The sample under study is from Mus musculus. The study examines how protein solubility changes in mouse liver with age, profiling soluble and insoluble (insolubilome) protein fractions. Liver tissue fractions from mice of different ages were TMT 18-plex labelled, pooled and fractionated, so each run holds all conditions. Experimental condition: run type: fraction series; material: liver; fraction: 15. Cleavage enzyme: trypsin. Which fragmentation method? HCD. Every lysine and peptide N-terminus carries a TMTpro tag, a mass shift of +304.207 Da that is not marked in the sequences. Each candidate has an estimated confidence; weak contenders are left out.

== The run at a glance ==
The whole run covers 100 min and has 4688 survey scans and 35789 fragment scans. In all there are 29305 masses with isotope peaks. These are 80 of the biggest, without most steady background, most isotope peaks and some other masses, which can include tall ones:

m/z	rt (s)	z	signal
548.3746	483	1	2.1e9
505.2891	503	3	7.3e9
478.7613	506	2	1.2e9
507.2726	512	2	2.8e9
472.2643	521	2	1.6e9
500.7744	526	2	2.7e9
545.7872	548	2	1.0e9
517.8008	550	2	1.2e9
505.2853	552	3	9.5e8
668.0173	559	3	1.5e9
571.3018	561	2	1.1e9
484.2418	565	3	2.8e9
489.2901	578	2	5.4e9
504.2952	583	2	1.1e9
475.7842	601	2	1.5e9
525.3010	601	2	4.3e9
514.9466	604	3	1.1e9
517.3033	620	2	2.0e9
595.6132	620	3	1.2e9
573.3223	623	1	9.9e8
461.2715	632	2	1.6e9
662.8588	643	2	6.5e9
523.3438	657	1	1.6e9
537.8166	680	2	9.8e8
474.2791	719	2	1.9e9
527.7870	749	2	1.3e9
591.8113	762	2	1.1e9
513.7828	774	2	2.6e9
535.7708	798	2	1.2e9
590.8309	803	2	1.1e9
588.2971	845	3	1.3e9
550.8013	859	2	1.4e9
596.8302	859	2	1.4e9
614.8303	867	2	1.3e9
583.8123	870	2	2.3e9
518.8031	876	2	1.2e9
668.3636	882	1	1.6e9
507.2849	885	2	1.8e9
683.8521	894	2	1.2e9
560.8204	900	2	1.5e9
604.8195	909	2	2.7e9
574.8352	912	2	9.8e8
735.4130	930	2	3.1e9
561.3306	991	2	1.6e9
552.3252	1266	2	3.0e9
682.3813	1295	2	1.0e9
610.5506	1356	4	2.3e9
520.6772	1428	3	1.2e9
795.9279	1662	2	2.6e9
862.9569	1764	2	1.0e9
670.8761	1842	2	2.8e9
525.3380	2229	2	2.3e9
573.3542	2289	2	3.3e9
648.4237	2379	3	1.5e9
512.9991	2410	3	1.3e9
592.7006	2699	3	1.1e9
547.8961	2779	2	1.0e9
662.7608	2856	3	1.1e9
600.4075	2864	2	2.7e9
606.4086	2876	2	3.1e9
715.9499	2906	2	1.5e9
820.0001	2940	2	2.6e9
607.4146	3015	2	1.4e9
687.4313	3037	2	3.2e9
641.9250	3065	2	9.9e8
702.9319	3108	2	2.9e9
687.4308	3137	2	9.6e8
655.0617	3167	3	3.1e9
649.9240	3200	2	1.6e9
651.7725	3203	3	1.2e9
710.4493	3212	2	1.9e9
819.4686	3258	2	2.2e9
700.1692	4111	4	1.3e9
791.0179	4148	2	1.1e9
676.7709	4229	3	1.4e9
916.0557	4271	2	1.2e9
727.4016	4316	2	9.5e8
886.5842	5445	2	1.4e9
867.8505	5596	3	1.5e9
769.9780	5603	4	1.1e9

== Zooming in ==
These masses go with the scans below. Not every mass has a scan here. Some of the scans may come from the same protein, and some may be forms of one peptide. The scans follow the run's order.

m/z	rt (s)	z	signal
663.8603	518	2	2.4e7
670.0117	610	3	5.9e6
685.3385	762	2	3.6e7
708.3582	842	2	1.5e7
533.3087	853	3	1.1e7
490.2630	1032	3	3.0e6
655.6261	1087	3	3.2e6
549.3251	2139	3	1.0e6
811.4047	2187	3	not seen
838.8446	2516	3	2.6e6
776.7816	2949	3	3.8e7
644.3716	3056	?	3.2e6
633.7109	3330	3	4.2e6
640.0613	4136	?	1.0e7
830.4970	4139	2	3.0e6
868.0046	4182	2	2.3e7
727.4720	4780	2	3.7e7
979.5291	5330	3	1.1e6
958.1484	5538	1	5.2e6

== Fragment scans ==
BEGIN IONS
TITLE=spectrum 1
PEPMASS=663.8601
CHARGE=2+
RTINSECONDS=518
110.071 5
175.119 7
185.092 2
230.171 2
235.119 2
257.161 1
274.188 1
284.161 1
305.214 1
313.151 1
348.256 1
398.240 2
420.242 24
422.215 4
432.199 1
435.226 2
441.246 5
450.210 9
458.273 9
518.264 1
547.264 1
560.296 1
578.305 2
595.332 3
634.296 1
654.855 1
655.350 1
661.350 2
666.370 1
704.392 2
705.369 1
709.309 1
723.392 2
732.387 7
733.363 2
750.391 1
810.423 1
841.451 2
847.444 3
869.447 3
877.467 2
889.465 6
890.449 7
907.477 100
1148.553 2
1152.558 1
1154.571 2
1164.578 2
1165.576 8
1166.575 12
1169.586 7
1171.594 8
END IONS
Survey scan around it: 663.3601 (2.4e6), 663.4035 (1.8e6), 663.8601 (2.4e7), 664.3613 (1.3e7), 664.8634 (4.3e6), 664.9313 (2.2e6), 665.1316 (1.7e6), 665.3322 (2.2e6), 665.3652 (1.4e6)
Peptide: DPSGAHPSVR
Chance of being right: 99%
Protein: KH domain-containing, RNA-binding, signal transduction-associated protein 1 (Khdrbs1, Q60749)
Annotated peaks:
175.119 y1
274.188 y2
458.273 y4
595.332 y5
666.370 y6
723.392 y7
810.423 y8
907.477 y9
420.242 b1
661.350 b4
732.387 b5
869.447 b6
435.226 b6(2+)
257.161 y2-NH3
441.246 y4-NH3
578.305 y5-NH3
889.465 y9-H2O
890.449 y9-NH3
518.264 b8-H2O(2+)
704.392 a5
841.451 a6
654.855 precursor-H2O(2+)
655.350 precursor-NH3(2+)
185.092 internal-PS
235.119 internal-HP
284.161 internal-PSV
313.151 internal-PSGA
450.210 internal-PSGAH
547.264 internal-PSGAHP
110.071 immonium H
305.214 tag ion

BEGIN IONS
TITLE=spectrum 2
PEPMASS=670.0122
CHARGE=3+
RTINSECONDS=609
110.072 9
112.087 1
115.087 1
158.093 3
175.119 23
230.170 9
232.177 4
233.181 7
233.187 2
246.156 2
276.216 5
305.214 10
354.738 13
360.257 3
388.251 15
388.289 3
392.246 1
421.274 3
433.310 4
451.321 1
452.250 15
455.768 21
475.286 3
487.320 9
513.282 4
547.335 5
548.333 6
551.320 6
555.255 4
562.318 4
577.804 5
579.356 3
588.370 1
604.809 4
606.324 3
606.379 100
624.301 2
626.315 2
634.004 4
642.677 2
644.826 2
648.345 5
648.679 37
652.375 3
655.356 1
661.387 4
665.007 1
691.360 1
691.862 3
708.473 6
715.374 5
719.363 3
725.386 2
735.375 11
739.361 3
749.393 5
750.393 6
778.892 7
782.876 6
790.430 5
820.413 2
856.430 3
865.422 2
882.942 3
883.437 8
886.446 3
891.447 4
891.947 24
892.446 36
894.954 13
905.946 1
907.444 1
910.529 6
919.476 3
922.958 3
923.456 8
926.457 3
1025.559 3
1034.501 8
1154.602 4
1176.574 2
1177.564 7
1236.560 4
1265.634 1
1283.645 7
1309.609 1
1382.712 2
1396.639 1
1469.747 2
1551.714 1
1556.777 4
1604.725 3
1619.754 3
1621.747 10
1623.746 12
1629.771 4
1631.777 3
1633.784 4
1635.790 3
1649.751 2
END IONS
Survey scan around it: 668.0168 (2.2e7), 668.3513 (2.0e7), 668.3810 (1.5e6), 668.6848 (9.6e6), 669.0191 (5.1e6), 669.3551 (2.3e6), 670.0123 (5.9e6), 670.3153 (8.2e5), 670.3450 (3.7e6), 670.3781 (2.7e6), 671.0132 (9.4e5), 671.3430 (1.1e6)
Peptide: M[Oxidation]SSVEEDSDTKR
Chance of being right: 99%
Protein: Scaffold attachment factor B1 (Safb, D3YXK2)
Annotated peaks:
175.119 y1
708.473 y3
354.738 y3(2+)
910.529 y5
455.768 y5(2+)
1025.559 y6
513.282 y6(2+)
1154.602 y7
577.804 y7(2+)
1283.645 y8
1382.712 y9
691.862 y9(2+)
1469.747 y10
735.375 y10(2+)
1556.777 y11
778.892 y11(2+)
452.250 b1
626.315 b3
725.386 b4
158.093 y1-NH3
1265.634 y8-H2O
475.286 b2-CH4SO
562.318 b3-CH4SO
661.387 b4-CH4SO
790.430 b5-CH4SO
919.476 b6-CH4SO
1034.501 b7-CH4SO
1236.560 b9-CH4SO
648.679 precursor-CH4SO(3+)
112.087 immonium R-NH3
305.214 tag ion

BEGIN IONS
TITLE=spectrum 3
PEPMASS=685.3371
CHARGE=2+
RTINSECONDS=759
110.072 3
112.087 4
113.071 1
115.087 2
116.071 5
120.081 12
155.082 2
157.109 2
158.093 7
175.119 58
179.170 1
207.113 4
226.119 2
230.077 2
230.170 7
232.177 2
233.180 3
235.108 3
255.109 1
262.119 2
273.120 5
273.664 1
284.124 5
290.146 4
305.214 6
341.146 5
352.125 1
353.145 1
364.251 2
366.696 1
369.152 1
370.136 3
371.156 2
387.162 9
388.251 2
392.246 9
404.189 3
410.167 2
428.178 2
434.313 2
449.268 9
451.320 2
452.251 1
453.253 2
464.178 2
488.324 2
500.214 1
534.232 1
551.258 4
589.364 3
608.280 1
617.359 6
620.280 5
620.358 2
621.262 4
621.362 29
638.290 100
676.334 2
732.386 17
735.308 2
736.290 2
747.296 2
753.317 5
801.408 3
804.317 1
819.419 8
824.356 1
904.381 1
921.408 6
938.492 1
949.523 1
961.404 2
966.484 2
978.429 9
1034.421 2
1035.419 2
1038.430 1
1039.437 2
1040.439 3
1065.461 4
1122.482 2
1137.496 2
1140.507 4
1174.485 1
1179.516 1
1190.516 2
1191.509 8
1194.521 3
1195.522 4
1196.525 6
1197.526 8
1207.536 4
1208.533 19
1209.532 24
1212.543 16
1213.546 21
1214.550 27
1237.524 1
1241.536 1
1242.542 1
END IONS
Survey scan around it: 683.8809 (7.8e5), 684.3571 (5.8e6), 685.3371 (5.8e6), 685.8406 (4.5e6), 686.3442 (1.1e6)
Peptide: SGPADSFNDR
Chance of being right: 99%
Protein: Leucine--tRNA ligase, cytoplasmic (Lars1, Q8BMJ2)
Annotated peaks:
175.119 y1
290.146 y2
404.189 y3
551.258 y4
638.290 y5
753.317 y6
824.356 y7
921.408 y8
978.429 y9
392.246 b1
449.268 b2
617.359 b4
732.386 b5
819.419 b6
966.484 b7
157.109 y1-H2O
158.093 y1-NH3
273.120 y2-NH3
387.162 y3-NH3
534.232 y4-NH3
620.280 y5-H2O
621.262 y5-NH3
735.308 y6-H2O
736.290 y6-NH3
904.381 y8-NH3
961.404 y9-NH3
801.408 b6-H2O
364.251 a1
589.364 a4
938.492 a7
676.334 precursor-H2O(2+)
155.082 internal-GP
207.113 internal-SF-CO
226.119 internal-GPA
230.077 internal-ND
235.108 internal-SF
262.119 internal-FN
284.124 internal-PAD
341.146 internal-GPAD
371.156 internal-PADS
464.178 internal-DSFN
112.087 immonium R-NH3
120.081 immonium F
305.214 tag ion

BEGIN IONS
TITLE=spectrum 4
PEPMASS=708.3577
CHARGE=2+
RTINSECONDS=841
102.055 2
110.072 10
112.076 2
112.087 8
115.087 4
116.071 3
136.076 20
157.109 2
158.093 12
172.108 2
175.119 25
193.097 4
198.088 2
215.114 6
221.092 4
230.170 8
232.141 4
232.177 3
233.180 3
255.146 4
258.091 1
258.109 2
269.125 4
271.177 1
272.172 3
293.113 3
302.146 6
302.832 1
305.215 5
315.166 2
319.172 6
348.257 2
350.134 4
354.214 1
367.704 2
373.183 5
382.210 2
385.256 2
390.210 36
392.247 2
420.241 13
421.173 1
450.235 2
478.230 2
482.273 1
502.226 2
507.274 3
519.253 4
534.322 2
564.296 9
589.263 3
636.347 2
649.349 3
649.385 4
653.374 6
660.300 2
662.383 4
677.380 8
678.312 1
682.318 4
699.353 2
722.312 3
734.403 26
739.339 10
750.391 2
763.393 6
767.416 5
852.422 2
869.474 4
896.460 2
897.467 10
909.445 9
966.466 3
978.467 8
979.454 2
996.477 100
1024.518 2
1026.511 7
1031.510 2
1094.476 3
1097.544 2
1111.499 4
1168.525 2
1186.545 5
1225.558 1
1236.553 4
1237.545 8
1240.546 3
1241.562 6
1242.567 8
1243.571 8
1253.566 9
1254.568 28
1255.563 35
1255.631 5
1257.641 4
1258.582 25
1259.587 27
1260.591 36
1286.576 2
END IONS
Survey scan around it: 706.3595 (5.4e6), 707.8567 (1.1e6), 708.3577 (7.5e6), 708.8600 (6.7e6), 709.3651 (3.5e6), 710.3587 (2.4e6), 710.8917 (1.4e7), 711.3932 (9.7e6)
Peptide: DSGLGYEASGR
Chance of being right: 99%
Protein: LIM domain-containing protein 1 (Limd1, Q9QXD8)
Annotated peaks:
175.119 y1
232.141 y2
319.172 y3
390.210 y4
519.253 y5
682.318 y6
739.339 y7
852.422 y8
909.445 y9
996.477 y10
420.241 b1
507.274 b2
564.296 b3
677.380 b4
734.403 b5
897.467 b6
1026.511 b7
1097.544 b8
157.109 y1-H2O
158.093 y1-NH3
215.114 y2-NH3
302.146 y3-NH3
373.183 y4-NH3
502.226 y5-NH3
722.312 y7-NH3
978.467 y10-H2O
979.454 y10-NH3
392.247 a1
649.385 a4
869.474 a6
699.353 precursor-H2O(2+)
193.097 internal-GY-CO
221.092 internal-GY
293.113 internal-YE
315.166 internal-SGLG
350.134 internal-GYE
421.173 internal-GYEA
102.055 immonium E
112.087 immonium R-NH3
136.076 immonium Y
305.215 tag ion
Likely also present: SQENPGNLPR/2 at m/z 708.38, with y2 272.172, y3 385.256, b3 649.349, y6 653.374, b4 763.393, y7 767.416, y8 896.460, y9 1024.518, b7 1031.510

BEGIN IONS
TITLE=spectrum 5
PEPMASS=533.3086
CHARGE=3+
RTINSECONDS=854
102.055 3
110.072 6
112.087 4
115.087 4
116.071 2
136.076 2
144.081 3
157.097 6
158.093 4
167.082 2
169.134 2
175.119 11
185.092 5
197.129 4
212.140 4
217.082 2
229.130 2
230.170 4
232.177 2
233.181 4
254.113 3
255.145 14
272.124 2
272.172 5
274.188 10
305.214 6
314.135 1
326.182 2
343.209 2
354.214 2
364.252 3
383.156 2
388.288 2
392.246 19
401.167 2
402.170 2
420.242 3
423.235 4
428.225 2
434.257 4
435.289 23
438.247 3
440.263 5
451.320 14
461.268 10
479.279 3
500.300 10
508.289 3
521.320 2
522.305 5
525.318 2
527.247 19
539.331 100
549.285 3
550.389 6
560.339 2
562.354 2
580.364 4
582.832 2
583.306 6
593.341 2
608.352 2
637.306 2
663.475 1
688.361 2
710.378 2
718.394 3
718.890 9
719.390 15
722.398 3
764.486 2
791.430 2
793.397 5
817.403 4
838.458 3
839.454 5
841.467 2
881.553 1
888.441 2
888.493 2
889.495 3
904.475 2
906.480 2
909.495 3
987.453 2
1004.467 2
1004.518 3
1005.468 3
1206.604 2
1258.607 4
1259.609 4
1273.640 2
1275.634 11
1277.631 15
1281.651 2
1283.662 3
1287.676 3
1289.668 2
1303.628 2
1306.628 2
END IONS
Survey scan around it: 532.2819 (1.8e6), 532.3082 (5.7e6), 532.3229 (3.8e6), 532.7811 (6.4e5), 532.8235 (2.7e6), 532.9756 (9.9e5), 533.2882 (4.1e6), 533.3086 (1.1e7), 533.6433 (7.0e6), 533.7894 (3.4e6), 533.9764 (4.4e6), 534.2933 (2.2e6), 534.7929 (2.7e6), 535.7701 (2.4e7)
Peptide: EDREALEK
Chance of being right: 90%
Protein: Microfibrillar-associated protein 1A (Mfap1a, C0HKD8)
Annotated peaks:
451.320 y1
580.364 y2
764.486 y4
525.318 y6(2+)
582.832 y7(2+)
434.257 b1
549.285 b2
562.354 y2-H2O
688.361 b3-NH3
817.403 b4-NH3
888.441 b5-NH3
102.055 immonium E
112.087 immonium R-NH3
305.214 tag ion

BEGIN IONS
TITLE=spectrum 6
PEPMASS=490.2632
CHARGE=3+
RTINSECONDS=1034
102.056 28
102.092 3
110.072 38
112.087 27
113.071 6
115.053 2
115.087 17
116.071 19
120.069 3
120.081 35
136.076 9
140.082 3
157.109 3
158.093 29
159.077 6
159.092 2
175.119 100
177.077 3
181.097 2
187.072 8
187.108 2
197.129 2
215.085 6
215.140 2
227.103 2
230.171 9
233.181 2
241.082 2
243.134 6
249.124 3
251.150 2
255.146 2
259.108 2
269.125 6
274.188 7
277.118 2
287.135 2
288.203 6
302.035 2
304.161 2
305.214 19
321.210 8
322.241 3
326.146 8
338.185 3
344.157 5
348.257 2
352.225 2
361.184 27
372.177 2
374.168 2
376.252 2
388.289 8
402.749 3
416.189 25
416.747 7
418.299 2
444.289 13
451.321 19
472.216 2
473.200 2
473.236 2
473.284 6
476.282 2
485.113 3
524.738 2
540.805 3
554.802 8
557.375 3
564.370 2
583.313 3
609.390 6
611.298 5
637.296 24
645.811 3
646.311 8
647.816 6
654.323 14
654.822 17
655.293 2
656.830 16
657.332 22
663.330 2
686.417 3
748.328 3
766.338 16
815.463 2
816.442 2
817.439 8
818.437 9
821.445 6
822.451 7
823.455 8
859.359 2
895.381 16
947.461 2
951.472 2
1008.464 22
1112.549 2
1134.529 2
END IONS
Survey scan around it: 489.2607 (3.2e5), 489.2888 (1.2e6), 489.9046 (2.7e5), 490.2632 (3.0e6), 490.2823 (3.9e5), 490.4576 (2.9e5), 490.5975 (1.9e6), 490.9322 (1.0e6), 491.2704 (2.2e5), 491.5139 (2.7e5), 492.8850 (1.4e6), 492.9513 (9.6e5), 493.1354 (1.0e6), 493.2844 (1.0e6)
Peptide: RLEEFEGER
Chance of being right: 99%
Protein: Golgin subfamily A member 3 (Golga3, P55937)
Annotated peaks:
175.119 y1
304.161 y2
361.184 y3
181.097 y3(2+)
637.296 y5
766.338 y6
895.381 y7
1008.464 y8
352.225 b3(2+)
416.747 b4(2+)
554.802 b6(2+)
583.313 b7(2+)
157.109 y1-H2O
158.093 y1-NH3
287.135 y2-NH3
344.157 y3-NH3
472.216 y4-H2O
473.200 y4-NH3
748.328 y6-H2O
557.375 b2-NH3
686.417 b3-NH3
815.463 b4-NH3
372.177 internal-LEE
102.056 immonium E
112.087 immonium R-NH3
120.081 immonium F
305.214 tag ion

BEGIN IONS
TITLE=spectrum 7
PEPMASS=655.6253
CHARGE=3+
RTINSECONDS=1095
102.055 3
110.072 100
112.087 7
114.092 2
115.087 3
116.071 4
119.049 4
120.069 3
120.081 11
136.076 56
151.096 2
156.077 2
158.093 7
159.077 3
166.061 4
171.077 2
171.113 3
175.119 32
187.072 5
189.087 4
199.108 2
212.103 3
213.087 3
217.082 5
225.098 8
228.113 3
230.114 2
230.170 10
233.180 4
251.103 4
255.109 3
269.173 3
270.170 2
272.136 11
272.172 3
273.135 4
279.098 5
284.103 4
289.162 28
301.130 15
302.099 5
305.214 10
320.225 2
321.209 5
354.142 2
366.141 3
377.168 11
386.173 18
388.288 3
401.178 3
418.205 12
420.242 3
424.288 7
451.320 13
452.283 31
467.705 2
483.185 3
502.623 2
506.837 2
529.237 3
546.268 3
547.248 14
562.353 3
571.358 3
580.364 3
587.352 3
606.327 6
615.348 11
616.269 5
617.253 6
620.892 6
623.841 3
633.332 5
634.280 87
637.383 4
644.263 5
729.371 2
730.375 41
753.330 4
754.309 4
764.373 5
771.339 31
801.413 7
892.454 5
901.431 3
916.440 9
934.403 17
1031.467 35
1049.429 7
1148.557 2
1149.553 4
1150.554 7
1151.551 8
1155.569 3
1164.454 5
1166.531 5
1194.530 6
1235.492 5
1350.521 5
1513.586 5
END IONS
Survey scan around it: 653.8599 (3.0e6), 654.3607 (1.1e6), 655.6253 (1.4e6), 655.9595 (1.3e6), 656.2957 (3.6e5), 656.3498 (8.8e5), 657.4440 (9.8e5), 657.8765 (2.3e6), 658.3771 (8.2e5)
Peptide: FYDADDYHSEENR
Chance of being right: 99%
Protein: Probable gluconokinase (Idnk, Q8R0J8)
Annotated peaks:
175.119 y1
289.162 y2
418.205 y3
547.248 y4
634.280 y5
771.339 y6
386.173 y6(2+)
934.403 y7
467.705 y7(2+)
1049.429 y8
1164.454 y9
1235.492 y10
1350.521 y11
1513.586 y12
452.283 b1
615.348 b2
730.375 b3
801.413 b4
916.440 b5
1031.467 b6
1194.530 b7
158.093 y1-NH3
272.136 y2-NH3
401.178 y3-NH3
529.237 y4-H2O
616.269 y5-H2O
617.253 y5-NH3
753.330 y6-H2O
754.309 y6-NH3
377.168 y6-H2O(2+)
424.288 a1
587.352 a2
1166.531 a7
159.077 internal-DA-CO
187.072 internal-DA
189.087 internal-SE-CO
217.082 internal-SE
225.098 internal-HS
251.103 internal-YD-CO
273.135 internal-YH-CO
279.098 internal-YD
301.130 internal-YH
302.099 internal-DAD
354.142 internal-HSE
483.185 internal-HSEE
102.055 immonium E
110.072 immonium H
112.087 immonium R-NH3
120.081 immonium F
136.076 immonium Y
305.214 tag ion

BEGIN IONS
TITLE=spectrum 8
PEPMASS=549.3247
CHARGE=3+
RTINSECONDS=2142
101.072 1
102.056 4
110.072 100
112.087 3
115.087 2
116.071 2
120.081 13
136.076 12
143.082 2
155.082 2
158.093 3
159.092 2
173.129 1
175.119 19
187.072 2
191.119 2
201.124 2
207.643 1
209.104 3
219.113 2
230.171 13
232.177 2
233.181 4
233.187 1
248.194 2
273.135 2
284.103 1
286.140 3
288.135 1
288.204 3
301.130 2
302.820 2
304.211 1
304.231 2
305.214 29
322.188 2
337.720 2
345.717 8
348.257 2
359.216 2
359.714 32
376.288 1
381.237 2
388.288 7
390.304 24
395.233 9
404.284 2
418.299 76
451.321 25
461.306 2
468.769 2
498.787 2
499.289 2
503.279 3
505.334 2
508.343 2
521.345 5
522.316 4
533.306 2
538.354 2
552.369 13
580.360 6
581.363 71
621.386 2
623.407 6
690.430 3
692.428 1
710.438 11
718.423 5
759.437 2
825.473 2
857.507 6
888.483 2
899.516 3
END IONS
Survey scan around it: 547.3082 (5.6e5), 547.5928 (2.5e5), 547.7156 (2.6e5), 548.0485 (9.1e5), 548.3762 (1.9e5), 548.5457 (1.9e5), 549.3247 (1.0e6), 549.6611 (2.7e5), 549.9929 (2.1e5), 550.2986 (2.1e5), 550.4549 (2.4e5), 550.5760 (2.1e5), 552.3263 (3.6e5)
Peptide: LYHAFSATK
Chance of being right: 99%
Protein: Plasma protease C1 inhibitor (Serping1, P97290)
Annotated peaks:
451.321 y1
552.369 y2
623.407 y3
710.438 y4
857.507 y5
533.306 y7(2+)
418.299 b1
581.363 b2
718.423 b3
359.714 b3(2+)
395.233 b4(2+)
468.769 b5(2+)
692.428 y4-H2O
503.279 b6-H2O(2+)
390.304 a1
690.430 a3
191.119 internal-AF-CO
209.104 internal-HA
219.113 internal-AF
273.135 internal-YH-CO
301.130 internal-YH
110.072 immonium H
120.081 immonium F
136.076 immonium Y
305.214 tag ion

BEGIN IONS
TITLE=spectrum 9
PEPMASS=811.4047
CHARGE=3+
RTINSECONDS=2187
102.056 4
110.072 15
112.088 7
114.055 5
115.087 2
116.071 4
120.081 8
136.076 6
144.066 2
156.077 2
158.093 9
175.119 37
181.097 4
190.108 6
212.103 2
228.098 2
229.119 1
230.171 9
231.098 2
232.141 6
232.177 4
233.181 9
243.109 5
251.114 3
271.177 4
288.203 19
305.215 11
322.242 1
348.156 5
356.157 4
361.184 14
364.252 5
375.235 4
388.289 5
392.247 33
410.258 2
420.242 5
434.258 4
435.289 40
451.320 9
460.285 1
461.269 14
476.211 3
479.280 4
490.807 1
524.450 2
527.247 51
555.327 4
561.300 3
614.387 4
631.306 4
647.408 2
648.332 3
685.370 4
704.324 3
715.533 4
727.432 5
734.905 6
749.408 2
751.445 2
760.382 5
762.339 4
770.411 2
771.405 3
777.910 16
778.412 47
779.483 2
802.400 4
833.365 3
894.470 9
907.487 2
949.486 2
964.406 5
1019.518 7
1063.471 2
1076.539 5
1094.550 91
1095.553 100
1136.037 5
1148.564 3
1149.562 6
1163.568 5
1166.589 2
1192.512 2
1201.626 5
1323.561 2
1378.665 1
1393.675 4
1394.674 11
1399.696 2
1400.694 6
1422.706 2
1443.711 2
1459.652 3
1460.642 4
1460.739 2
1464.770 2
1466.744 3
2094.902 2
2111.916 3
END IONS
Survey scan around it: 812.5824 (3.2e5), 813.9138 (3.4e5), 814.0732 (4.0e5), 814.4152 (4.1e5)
Peptide: KNEEMEVMEVEDEGR
Chance of being right: 90%
Protein: Microfibrillar-associated protein 1A (Mfap1a, C0HKD8)
Annotated peaks:
175.119 y1
232.141 y2
361.184 y3
181.097 y3(2+)
476.211 y4
704.324 y6
833.365 y7
964.406 y8
1063.471 y9
1192.512 y10
1323.561 y11
490.807 b3(2+)
555.327 b4(2+)
685.370 b6(2+)
734.905 b7(2+)
158.093 y1-NH3
102.056 immonium E
112.088 immonium R-NH3
305.215 tag ion

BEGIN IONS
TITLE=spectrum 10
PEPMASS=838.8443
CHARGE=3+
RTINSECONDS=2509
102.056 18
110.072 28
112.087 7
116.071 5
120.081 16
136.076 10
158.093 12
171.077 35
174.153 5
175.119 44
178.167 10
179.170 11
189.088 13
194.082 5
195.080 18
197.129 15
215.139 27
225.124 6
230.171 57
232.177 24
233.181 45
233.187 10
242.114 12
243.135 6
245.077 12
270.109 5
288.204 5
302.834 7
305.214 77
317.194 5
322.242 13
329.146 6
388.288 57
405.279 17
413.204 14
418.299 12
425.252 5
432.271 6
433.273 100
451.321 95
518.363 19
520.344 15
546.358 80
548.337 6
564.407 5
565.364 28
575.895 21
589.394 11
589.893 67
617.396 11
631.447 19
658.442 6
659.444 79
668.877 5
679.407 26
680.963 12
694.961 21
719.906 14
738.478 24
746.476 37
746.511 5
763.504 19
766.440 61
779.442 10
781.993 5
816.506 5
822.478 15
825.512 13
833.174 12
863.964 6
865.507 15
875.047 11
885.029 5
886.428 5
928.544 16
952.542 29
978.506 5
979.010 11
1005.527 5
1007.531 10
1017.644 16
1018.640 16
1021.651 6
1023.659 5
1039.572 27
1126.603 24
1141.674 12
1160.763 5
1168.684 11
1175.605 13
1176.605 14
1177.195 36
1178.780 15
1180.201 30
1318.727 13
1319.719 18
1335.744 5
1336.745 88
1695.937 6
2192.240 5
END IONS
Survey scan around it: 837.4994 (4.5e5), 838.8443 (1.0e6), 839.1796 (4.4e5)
Peptide: QLISKPLSSSVSNNK
Chance of being right: 99%
Protein: YTH domain-containing protein 1 (Ythdc1, E9Q5K9)
Annotated peaks:
451.321 y1
565.364 y2
679.407 y3
766.440 y4
865.507 y5
952.542 y6
1039.572 y7
1126.603 y8
1336.745 y10
668.877 y10(2+)
885.029 y11(2+)
928.544 y12(2+)
433.273 b1
546.358 b2
659.444 b3
746.476 b4
1178.780 b5
589.893 b5(2+)
694.961 b7(2+)
738.478 b8(2+)
781.993 b9(2+)
825.512 b10(2+)
875.047 b11(2+)
548.337 y2-NH3
1318.727 y10-H2O
1319.719 y10-NH3
1160.763 b5-H2O
816.506 b10-H2O(2+)
405.279 a1
518.363 a2
631.447 a3
833.174 precursor-NH3(3+)
520.344 internal-SK
617.396 internal-SKP
746.511 internal-LISK
305.214 tag ion

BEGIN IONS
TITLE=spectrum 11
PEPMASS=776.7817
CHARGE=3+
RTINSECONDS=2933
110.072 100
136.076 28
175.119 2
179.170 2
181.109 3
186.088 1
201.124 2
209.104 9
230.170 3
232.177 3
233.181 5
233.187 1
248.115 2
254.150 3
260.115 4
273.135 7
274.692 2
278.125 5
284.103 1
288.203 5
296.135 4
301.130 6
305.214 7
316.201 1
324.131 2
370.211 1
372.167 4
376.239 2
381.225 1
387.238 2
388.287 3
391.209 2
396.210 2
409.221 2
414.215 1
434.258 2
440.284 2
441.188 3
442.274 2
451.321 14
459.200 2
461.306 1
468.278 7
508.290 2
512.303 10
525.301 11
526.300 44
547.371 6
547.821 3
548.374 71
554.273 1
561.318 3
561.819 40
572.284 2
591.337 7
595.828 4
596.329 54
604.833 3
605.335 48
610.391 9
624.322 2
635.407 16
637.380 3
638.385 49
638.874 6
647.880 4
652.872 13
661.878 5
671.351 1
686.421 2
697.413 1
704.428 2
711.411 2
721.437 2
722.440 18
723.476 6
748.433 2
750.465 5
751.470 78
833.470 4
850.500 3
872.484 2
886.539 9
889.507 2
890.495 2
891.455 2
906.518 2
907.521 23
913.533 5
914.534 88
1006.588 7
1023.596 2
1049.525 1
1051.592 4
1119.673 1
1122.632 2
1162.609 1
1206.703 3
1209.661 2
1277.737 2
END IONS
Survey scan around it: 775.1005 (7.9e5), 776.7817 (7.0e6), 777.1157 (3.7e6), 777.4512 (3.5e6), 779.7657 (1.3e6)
Peptide: YGLIYHASLVGQSSPK
Chance of being right: 99%
Protein: Nucleolar protein 58 (Nop58, Q6DFW4)
Annotated peaks:
451.321 y1
548.374 y2
274.692 y2(2+)
635.407 y3
722.440 y4
850.500 y5
907.521 y6
1006.588 y7
1119.673 y8
1206.703 y9
1277.737 y10
468.278 b1
525.301 b2
638.385 b3
751.470 b4
914.534 b5
1051.592 b6
526.300 b6(2+)
1122.632 b7
561.819 b7(2+)
1209.661 b8
605.335 b8(2+)
661.878 b9(2+)
711.411 b10(2+)
704.428 y4-H2O
833.470 y5-NH3
889.507 y6-H2O
890.495 y6-NH3
596.329 b8-H2O(2+)
652.872 b9-H2O(2+)
440.284 a1
610.391 a3
723.476 a4
886.539 a5
1023.596 a6
181.109 internal-HA-CO
186.088 internal-GQ
201.124 internal-SL
209.104 internal-HA
273.135 internal-YH-CO
278.125 internal-HAS-H2O
296.135 internal-HAS
301.130 internal-YH
372.167 internal-YHA
409.221 internal-HASL
414.215 internal-IYH
459.200 internal-YHAS
110.072 immonium H
136.076 immonium Y
305.214 tag ion

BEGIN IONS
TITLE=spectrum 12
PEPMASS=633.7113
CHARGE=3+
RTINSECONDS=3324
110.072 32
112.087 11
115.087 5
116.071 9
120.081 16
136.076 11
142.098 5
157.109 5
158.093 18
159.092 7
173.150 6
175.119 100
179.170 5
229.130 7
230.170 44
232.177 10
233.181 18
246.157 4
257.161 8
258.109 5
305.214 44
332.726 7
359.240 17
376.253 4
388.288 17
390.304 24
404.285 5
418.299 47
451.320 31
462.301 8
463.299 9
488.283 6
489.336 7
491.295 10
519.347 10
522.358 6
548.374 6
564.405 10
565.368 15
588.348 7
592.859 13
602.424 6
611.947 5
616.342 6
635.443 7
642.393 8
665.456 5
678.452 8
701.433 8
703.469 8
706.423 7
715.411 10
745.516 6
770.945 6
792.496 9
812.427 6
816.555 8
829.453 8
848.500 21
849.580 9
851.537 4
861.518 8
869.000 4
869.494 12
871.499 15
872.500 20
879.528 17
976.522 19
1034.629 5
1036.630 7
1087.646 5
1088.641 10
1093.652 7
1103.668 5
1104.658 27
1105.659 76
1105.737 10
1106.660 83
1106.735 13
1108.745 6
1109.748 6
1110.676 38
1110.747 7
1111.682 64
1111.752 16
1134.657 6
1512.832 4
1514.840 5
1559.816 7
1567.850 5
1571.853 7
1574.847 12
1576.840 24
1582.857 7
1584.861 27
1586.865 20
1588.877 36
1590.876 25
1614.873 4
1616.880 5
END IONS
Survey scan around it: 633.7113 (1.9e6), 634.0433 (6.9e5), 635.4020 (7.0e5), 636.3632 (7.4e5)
Peptide: WKFNVQELAR
Chance of being right: 99%
Protein: NEDD4-binding protein 2-like 1 (N4bp2l1, Q3V2Q8)
Annotated peaks:
175.119 y1
246.157 y2
359.240 y3
488.283 y4
616.342 y5
715.411 y6
829.453 y7
976.522 y8
491.295 b1
462.301 b2(2+)
592.859 b4(2+)
642.393 b5(2+)
706.423 b6(2+)
770.945 b7(2+)
157.109 y1-H2O
158.093 y1-NH3
229.130 y2-NH3
812.427 y7-NH3
463.299 a1
112.087 immonium R-NH3
120.081 immonium F
159.092 immonium W
305.214 tag ion

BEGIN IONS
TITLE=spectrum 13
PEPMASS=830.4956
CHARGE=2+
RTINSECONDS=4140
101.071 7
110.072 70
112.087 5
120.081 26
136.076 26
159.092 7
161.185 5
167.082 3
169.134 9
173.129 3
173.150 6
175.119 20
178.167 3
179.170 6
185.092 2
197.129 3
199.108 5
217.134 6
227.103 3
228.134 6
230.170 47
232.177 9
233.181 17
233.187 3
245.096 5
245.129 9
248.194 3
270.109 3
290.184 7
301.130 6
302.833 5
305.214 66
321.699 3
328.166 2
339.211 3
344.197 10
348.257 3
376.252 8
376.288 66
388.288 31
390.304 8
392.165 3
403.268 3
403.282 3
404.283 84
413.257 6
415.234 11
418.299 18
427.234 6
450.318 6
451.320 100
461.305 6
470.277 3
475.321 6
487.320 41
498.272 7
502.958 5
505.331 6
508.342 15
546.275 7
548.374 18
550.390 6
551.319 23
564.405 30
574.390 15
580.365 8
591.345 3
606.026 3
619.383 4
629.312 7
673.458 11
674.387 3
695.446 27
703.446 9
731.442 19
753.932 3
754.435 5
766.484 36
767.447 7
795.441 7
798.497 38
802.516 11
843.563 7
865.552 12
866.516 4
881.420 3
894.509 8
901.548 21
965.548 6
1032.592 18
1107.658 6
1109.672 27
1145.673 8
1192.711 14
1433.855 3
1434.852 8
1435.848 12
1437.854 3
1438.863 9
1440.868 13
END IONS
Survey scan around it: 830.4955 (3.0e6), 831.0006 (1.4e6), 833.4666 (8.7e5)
Peptide: VM[Oxidation]PFVAMIK
Chance of being right: 99%
Protein: Leucine--tRNA ligase, cytoplasmic (Lars1, Q8BMJ2)
Annotated peaks:
451.320 y1
564.405 y2
695.446 y3
766.484 y4
865.552 y5
1109.672 y7
404.283 b1
551.319 b2
795.441 b4
894.509 b5
965.548 b6
1192.711 y8-CH4SO
487.320 b2-CH4SO
731.442 b4-CH4SO
901.548 b6-CH4SO
1032.592 b7-CH4SO
1145.673 b8-CH4SO
376.288 a1
767.447 a4
866.516 a5
798.497 precursor-CH4SO(2+)
344.197 internal-PFV
392.165 internal-M[Oxidation]PF
415.234 internal-PFVA
546.275 internal-PFVAM
120.081 immonium F
305.214 tag ion

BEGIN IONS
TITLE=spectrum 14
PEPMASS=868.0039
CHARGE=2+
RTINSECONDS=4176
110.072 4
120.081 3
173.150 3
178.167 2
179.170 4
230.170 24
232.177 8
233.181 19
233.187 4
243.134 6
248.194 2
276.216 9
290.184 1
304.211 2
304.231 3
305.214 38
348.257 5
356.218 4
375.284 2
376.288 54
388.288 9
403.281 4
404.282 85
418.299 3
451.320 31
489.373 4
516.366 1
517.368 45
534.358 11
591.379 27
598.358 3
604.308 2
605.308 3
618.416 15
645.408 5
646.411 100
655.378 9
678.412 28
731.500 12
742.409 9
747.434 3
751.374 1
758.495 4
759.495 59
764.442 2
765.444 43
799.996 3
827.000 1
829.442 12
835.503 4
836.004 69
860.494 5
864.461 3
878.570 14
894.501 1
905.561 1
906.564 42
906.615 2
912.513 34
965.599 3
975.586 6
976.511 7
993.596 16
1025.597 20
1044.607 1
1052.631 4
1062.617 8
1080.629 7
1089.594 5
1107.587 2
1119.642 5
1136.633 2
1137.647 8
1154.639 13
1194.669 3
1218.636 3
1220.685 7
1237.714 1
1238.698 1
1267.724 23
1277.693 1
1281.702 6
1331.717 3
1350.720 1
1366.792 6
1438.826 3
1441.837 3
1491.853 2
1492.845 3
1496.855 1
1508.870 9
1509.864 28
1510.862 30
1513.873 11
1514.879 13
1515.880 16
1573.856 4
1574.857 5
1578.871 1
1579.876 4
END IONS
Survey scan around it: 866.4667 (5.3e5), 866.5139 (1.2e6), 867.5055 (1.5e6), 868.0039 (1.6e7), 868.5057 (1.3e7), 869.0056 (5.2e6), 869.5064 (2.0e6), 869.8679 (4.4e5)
Peptide: VLELFSSGM[Oxidation]K
Chance of being right: 99%
Protein: N-acetyltransferase family 8 member 2 (Nat8f2, Q8CHQ9)
Annotated peaks:
451.320 y1
598.358 y2
655.378 y3
742.409 y4
829.442 y5
976.511 y6
1089.594 y7
1218.636 y8
1331.717 y9
404.282 b1
517.368 b2
646.411 b3
759.495 b4
906.564 b5
993.596 b6
1080.629 b7
1137.647 b8
534.358 y2-CH4SO
591.379 y3-CH4SO
678.412 y4-CH4SO
765.444 y5-CH4SO
912.513 y6-CH4SO
1025.597 y7-CH4SO
1154.639 y8-CH4SO
1267.724 y9-CH4SO
975.586 b6-H2O
1062.617 b7-H2O
1119.642 b8-H2O
1220.685 b9-CH4SO
376.288 a1
489.373 a2
618.416 a3
731.500 a4
878.570 a5
965.599 a6
1052.631 a7
836.004 precursor-CH4SO(2+)
243.134 internal-LE
356.218 internal-LEL
120.081 immonium F
305.214 tag ion

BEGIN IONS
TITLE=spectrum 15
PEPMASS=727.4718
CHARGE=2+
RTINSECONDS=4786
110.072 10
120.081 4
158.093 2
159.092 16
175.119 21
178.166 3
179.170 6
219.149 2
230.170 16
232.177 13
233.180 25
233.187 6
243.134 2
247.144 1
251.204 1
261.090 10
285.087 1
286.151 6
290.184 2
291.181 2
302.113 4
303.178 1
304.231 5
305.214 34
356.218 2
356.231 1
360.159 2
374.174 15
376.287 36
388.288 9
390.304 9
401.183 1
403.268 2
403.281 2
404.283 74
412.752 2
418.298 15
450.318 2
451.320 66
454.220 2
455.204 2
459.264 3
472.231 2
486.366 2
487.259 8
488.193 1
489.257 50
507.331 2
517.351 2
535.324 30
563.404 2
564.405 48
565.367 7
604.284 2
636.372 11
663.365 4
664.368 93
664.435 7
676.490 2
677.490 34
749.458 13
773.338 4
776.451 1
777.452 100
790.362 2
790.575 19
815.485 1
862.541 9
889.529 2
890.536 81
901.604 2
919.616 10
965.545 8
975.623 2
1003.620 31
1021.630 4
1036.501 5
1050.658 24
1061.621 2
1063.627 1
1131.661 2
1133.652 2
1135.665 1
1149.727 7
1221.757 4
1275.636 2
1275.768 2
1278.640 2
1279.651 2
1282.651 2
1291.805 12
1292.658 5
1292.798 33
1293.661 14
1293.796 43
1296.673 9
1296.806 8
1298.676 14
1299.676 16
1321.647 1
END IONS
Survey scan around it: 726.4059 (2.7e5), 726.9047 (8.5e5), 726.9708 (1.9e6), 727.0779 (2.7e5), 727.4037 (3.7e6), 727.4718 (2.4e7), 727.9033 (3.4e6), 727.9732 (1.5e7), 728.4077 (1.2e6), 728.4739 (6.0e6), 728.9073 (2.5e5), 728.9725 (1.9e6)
Peptide: VMELLLK
Chance of being right: 90%
Competing matches: VMEIILK, probability 10%
Mass alone cannot separate the I and L versions.
Protein: Ankyrin-3 (Ank3, G5E8K5) (or a close relative)
Annotated peaks (best match):
451.320 y1
564.405 y2
677.490 y3
790.575 y4
919.616 y5
1050.658 y6
404.283 b1
535.324 b2
664.368 b3
777.452 b4
890.536 b5
1003.620 b6
901.604 y5-H2O
376.287 a1
507.331 a2
636.372 a3
749.458 a4
862.541 a5
975.623 a6
243.134 internal-EL
261.090 internal-ME
356.218 internal-ELL
374.174 internal-MEL
487.259 internal-MELL
305.214 tag ion
Likely also present: IFVWDWQR/2 at m/z 727.40, with y1 175.119, y2 303.178, y3 489.257, b2 565.367, y4 604.284, b3 664.435, y5 790.362, b5 965.545, y7 1036.501

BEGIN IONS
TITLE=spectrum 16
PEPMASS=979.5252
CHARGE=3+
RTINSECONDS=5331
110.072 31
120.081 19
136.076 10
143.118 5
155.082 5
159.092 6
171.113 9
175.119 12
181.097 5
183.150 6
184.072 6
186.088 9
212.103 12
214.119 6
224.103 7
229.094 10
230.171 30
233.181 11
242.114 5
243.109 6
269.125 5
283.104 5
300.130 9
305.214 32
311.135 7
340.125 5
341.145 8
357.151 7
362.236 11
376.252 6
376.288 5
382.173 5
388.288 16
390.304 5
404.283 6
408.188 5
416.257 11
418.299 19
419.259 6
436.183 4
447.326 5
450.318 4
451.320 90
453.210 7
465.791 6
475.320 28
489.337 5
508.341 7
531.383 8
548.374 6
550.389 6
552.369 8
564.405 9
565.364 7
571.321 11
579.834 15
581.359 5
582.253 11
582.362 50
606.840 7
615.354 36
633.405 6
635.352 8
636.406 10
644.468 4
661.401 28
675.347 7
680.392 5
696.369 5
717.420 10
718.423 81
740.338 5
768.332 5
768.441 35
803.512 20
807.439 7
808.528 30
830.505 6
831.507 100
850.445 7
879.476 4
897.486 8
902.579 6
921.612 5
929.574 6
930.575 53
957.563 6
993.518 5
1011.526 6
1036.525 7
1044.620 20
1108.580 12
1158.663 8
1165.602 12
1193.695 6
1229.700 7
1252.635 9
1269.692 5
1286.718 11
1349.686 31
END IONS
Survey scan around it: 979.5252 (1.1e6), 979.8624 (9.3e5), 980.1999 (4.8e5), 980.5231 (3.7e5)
Peptide: GLWGLVNNAGISTPSGPNEWMK
Chance of being right: 99%
Protein: Retinol dehydrogenase 16 (Rdh16, O54909)
Annotated peaks:
451.320 y1
582.362 y2
768.441 y3
897.486 y4
1011.526 y5
1108.580 y6
1165.602 y7
1252.635 y8
1349.686 y9
675.347 y9(2+)
362.236 b1
475.320 b2
661.401 b3
718.423 b4
831.507 b5
930.575 b6
1044.620 b7
1158.663 b8
1229.700 b9
1286.718 b10
879.476 y4-H2O
993.518 y5-H2O
1269.692 b10-NH3
447.326 a2
633.405 a3
803.512 a5
902.579 a6
143.118 internal-GL-CO
155.082 internal-GP
171.113 internal-GL
186.088 internal-NA
212.103 internal-PN
214.119 internal-VN
224.103 internal-PSG-H2O
229.094 internal-NN
242.114 internal-PSG
243.109 internal-NAG
269.125 internal-GPN
300.130 internal-NNA
341.145 internal-PNE
357.151 internal-NNAG
453.210 internal-PSGPN
582.253 internal-PSGPNE
159.092 immonium W
305.214 tag ion

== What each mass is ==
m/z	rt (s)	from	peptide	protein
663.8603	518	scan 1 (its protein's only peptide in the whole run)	DPSGAHPSVR	Khdrbs1 (rests on one peptide)
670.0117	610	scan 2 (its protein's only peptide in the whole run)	M[Oxidation]SSVEEDSDTKR	Safb (rests on one peptide)
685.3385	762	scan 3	SGPADSFNDR	Lars1
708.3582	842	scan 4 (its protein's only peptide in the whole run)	DSGLGYEASGR	Limd1 (rests on one peptide)
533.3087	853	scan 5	EDREALEK	Mfap1a
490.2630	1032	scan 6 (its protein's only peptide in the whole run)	RLEEFEGER	Golga3 (rests on one peptide)
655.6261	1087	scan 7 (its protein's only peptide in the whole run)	FYDADDYHSEENR	Idnk (rests on one peptide)
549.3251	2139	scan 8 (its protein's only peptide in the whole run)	LYHAFSATK	Serping1 (rests on one peptide)
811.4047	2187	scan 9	KNEEMEVMEVEDEGR	Mfap1a
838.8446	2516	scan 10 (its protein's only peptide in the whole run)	QLISKPLSSSVSNNK	Ythdc1 (rests on one peptide)
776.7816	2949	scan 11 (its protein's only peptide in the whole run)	YGLIYHASLVGQSSPK	Nop58 (rests on one peptide)
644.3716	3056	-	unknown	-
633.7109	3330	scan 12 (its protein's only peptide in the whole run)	WKFNVQELAR	N4bp2l1 (rests on one peptide)
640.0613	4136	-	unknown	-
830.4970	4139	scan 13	VM[Oxidation]PFVAMIK	Lars1
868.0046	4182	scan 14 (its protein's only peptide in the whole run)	VLELFSSGM[Oxidation]K	Nat8f2 (rests on one peptide)
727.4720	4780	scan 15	VMELLLK	Ank3 (or a close relative)
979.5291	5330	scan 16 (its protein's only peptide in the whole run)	GLWGLVNNAGISTPSGPNEWMK	Rdh16 (rests on one peptide)
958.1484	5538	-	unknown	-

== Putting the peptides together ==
- Scans 3 and 13: 2 peptides of Leucine--tRNA ligase, cytoplasmic (Lars1, Q8BMJ2). These scans cover residues 788-797 and 991-999 of its 1178 residues.
- Scans 5 and 9: 2 peptides of Microfibrillar-associated protein 1A (Mfap1a, C0HKD8). These scans cover residues 160-174 and 292-299 of its 439 residues.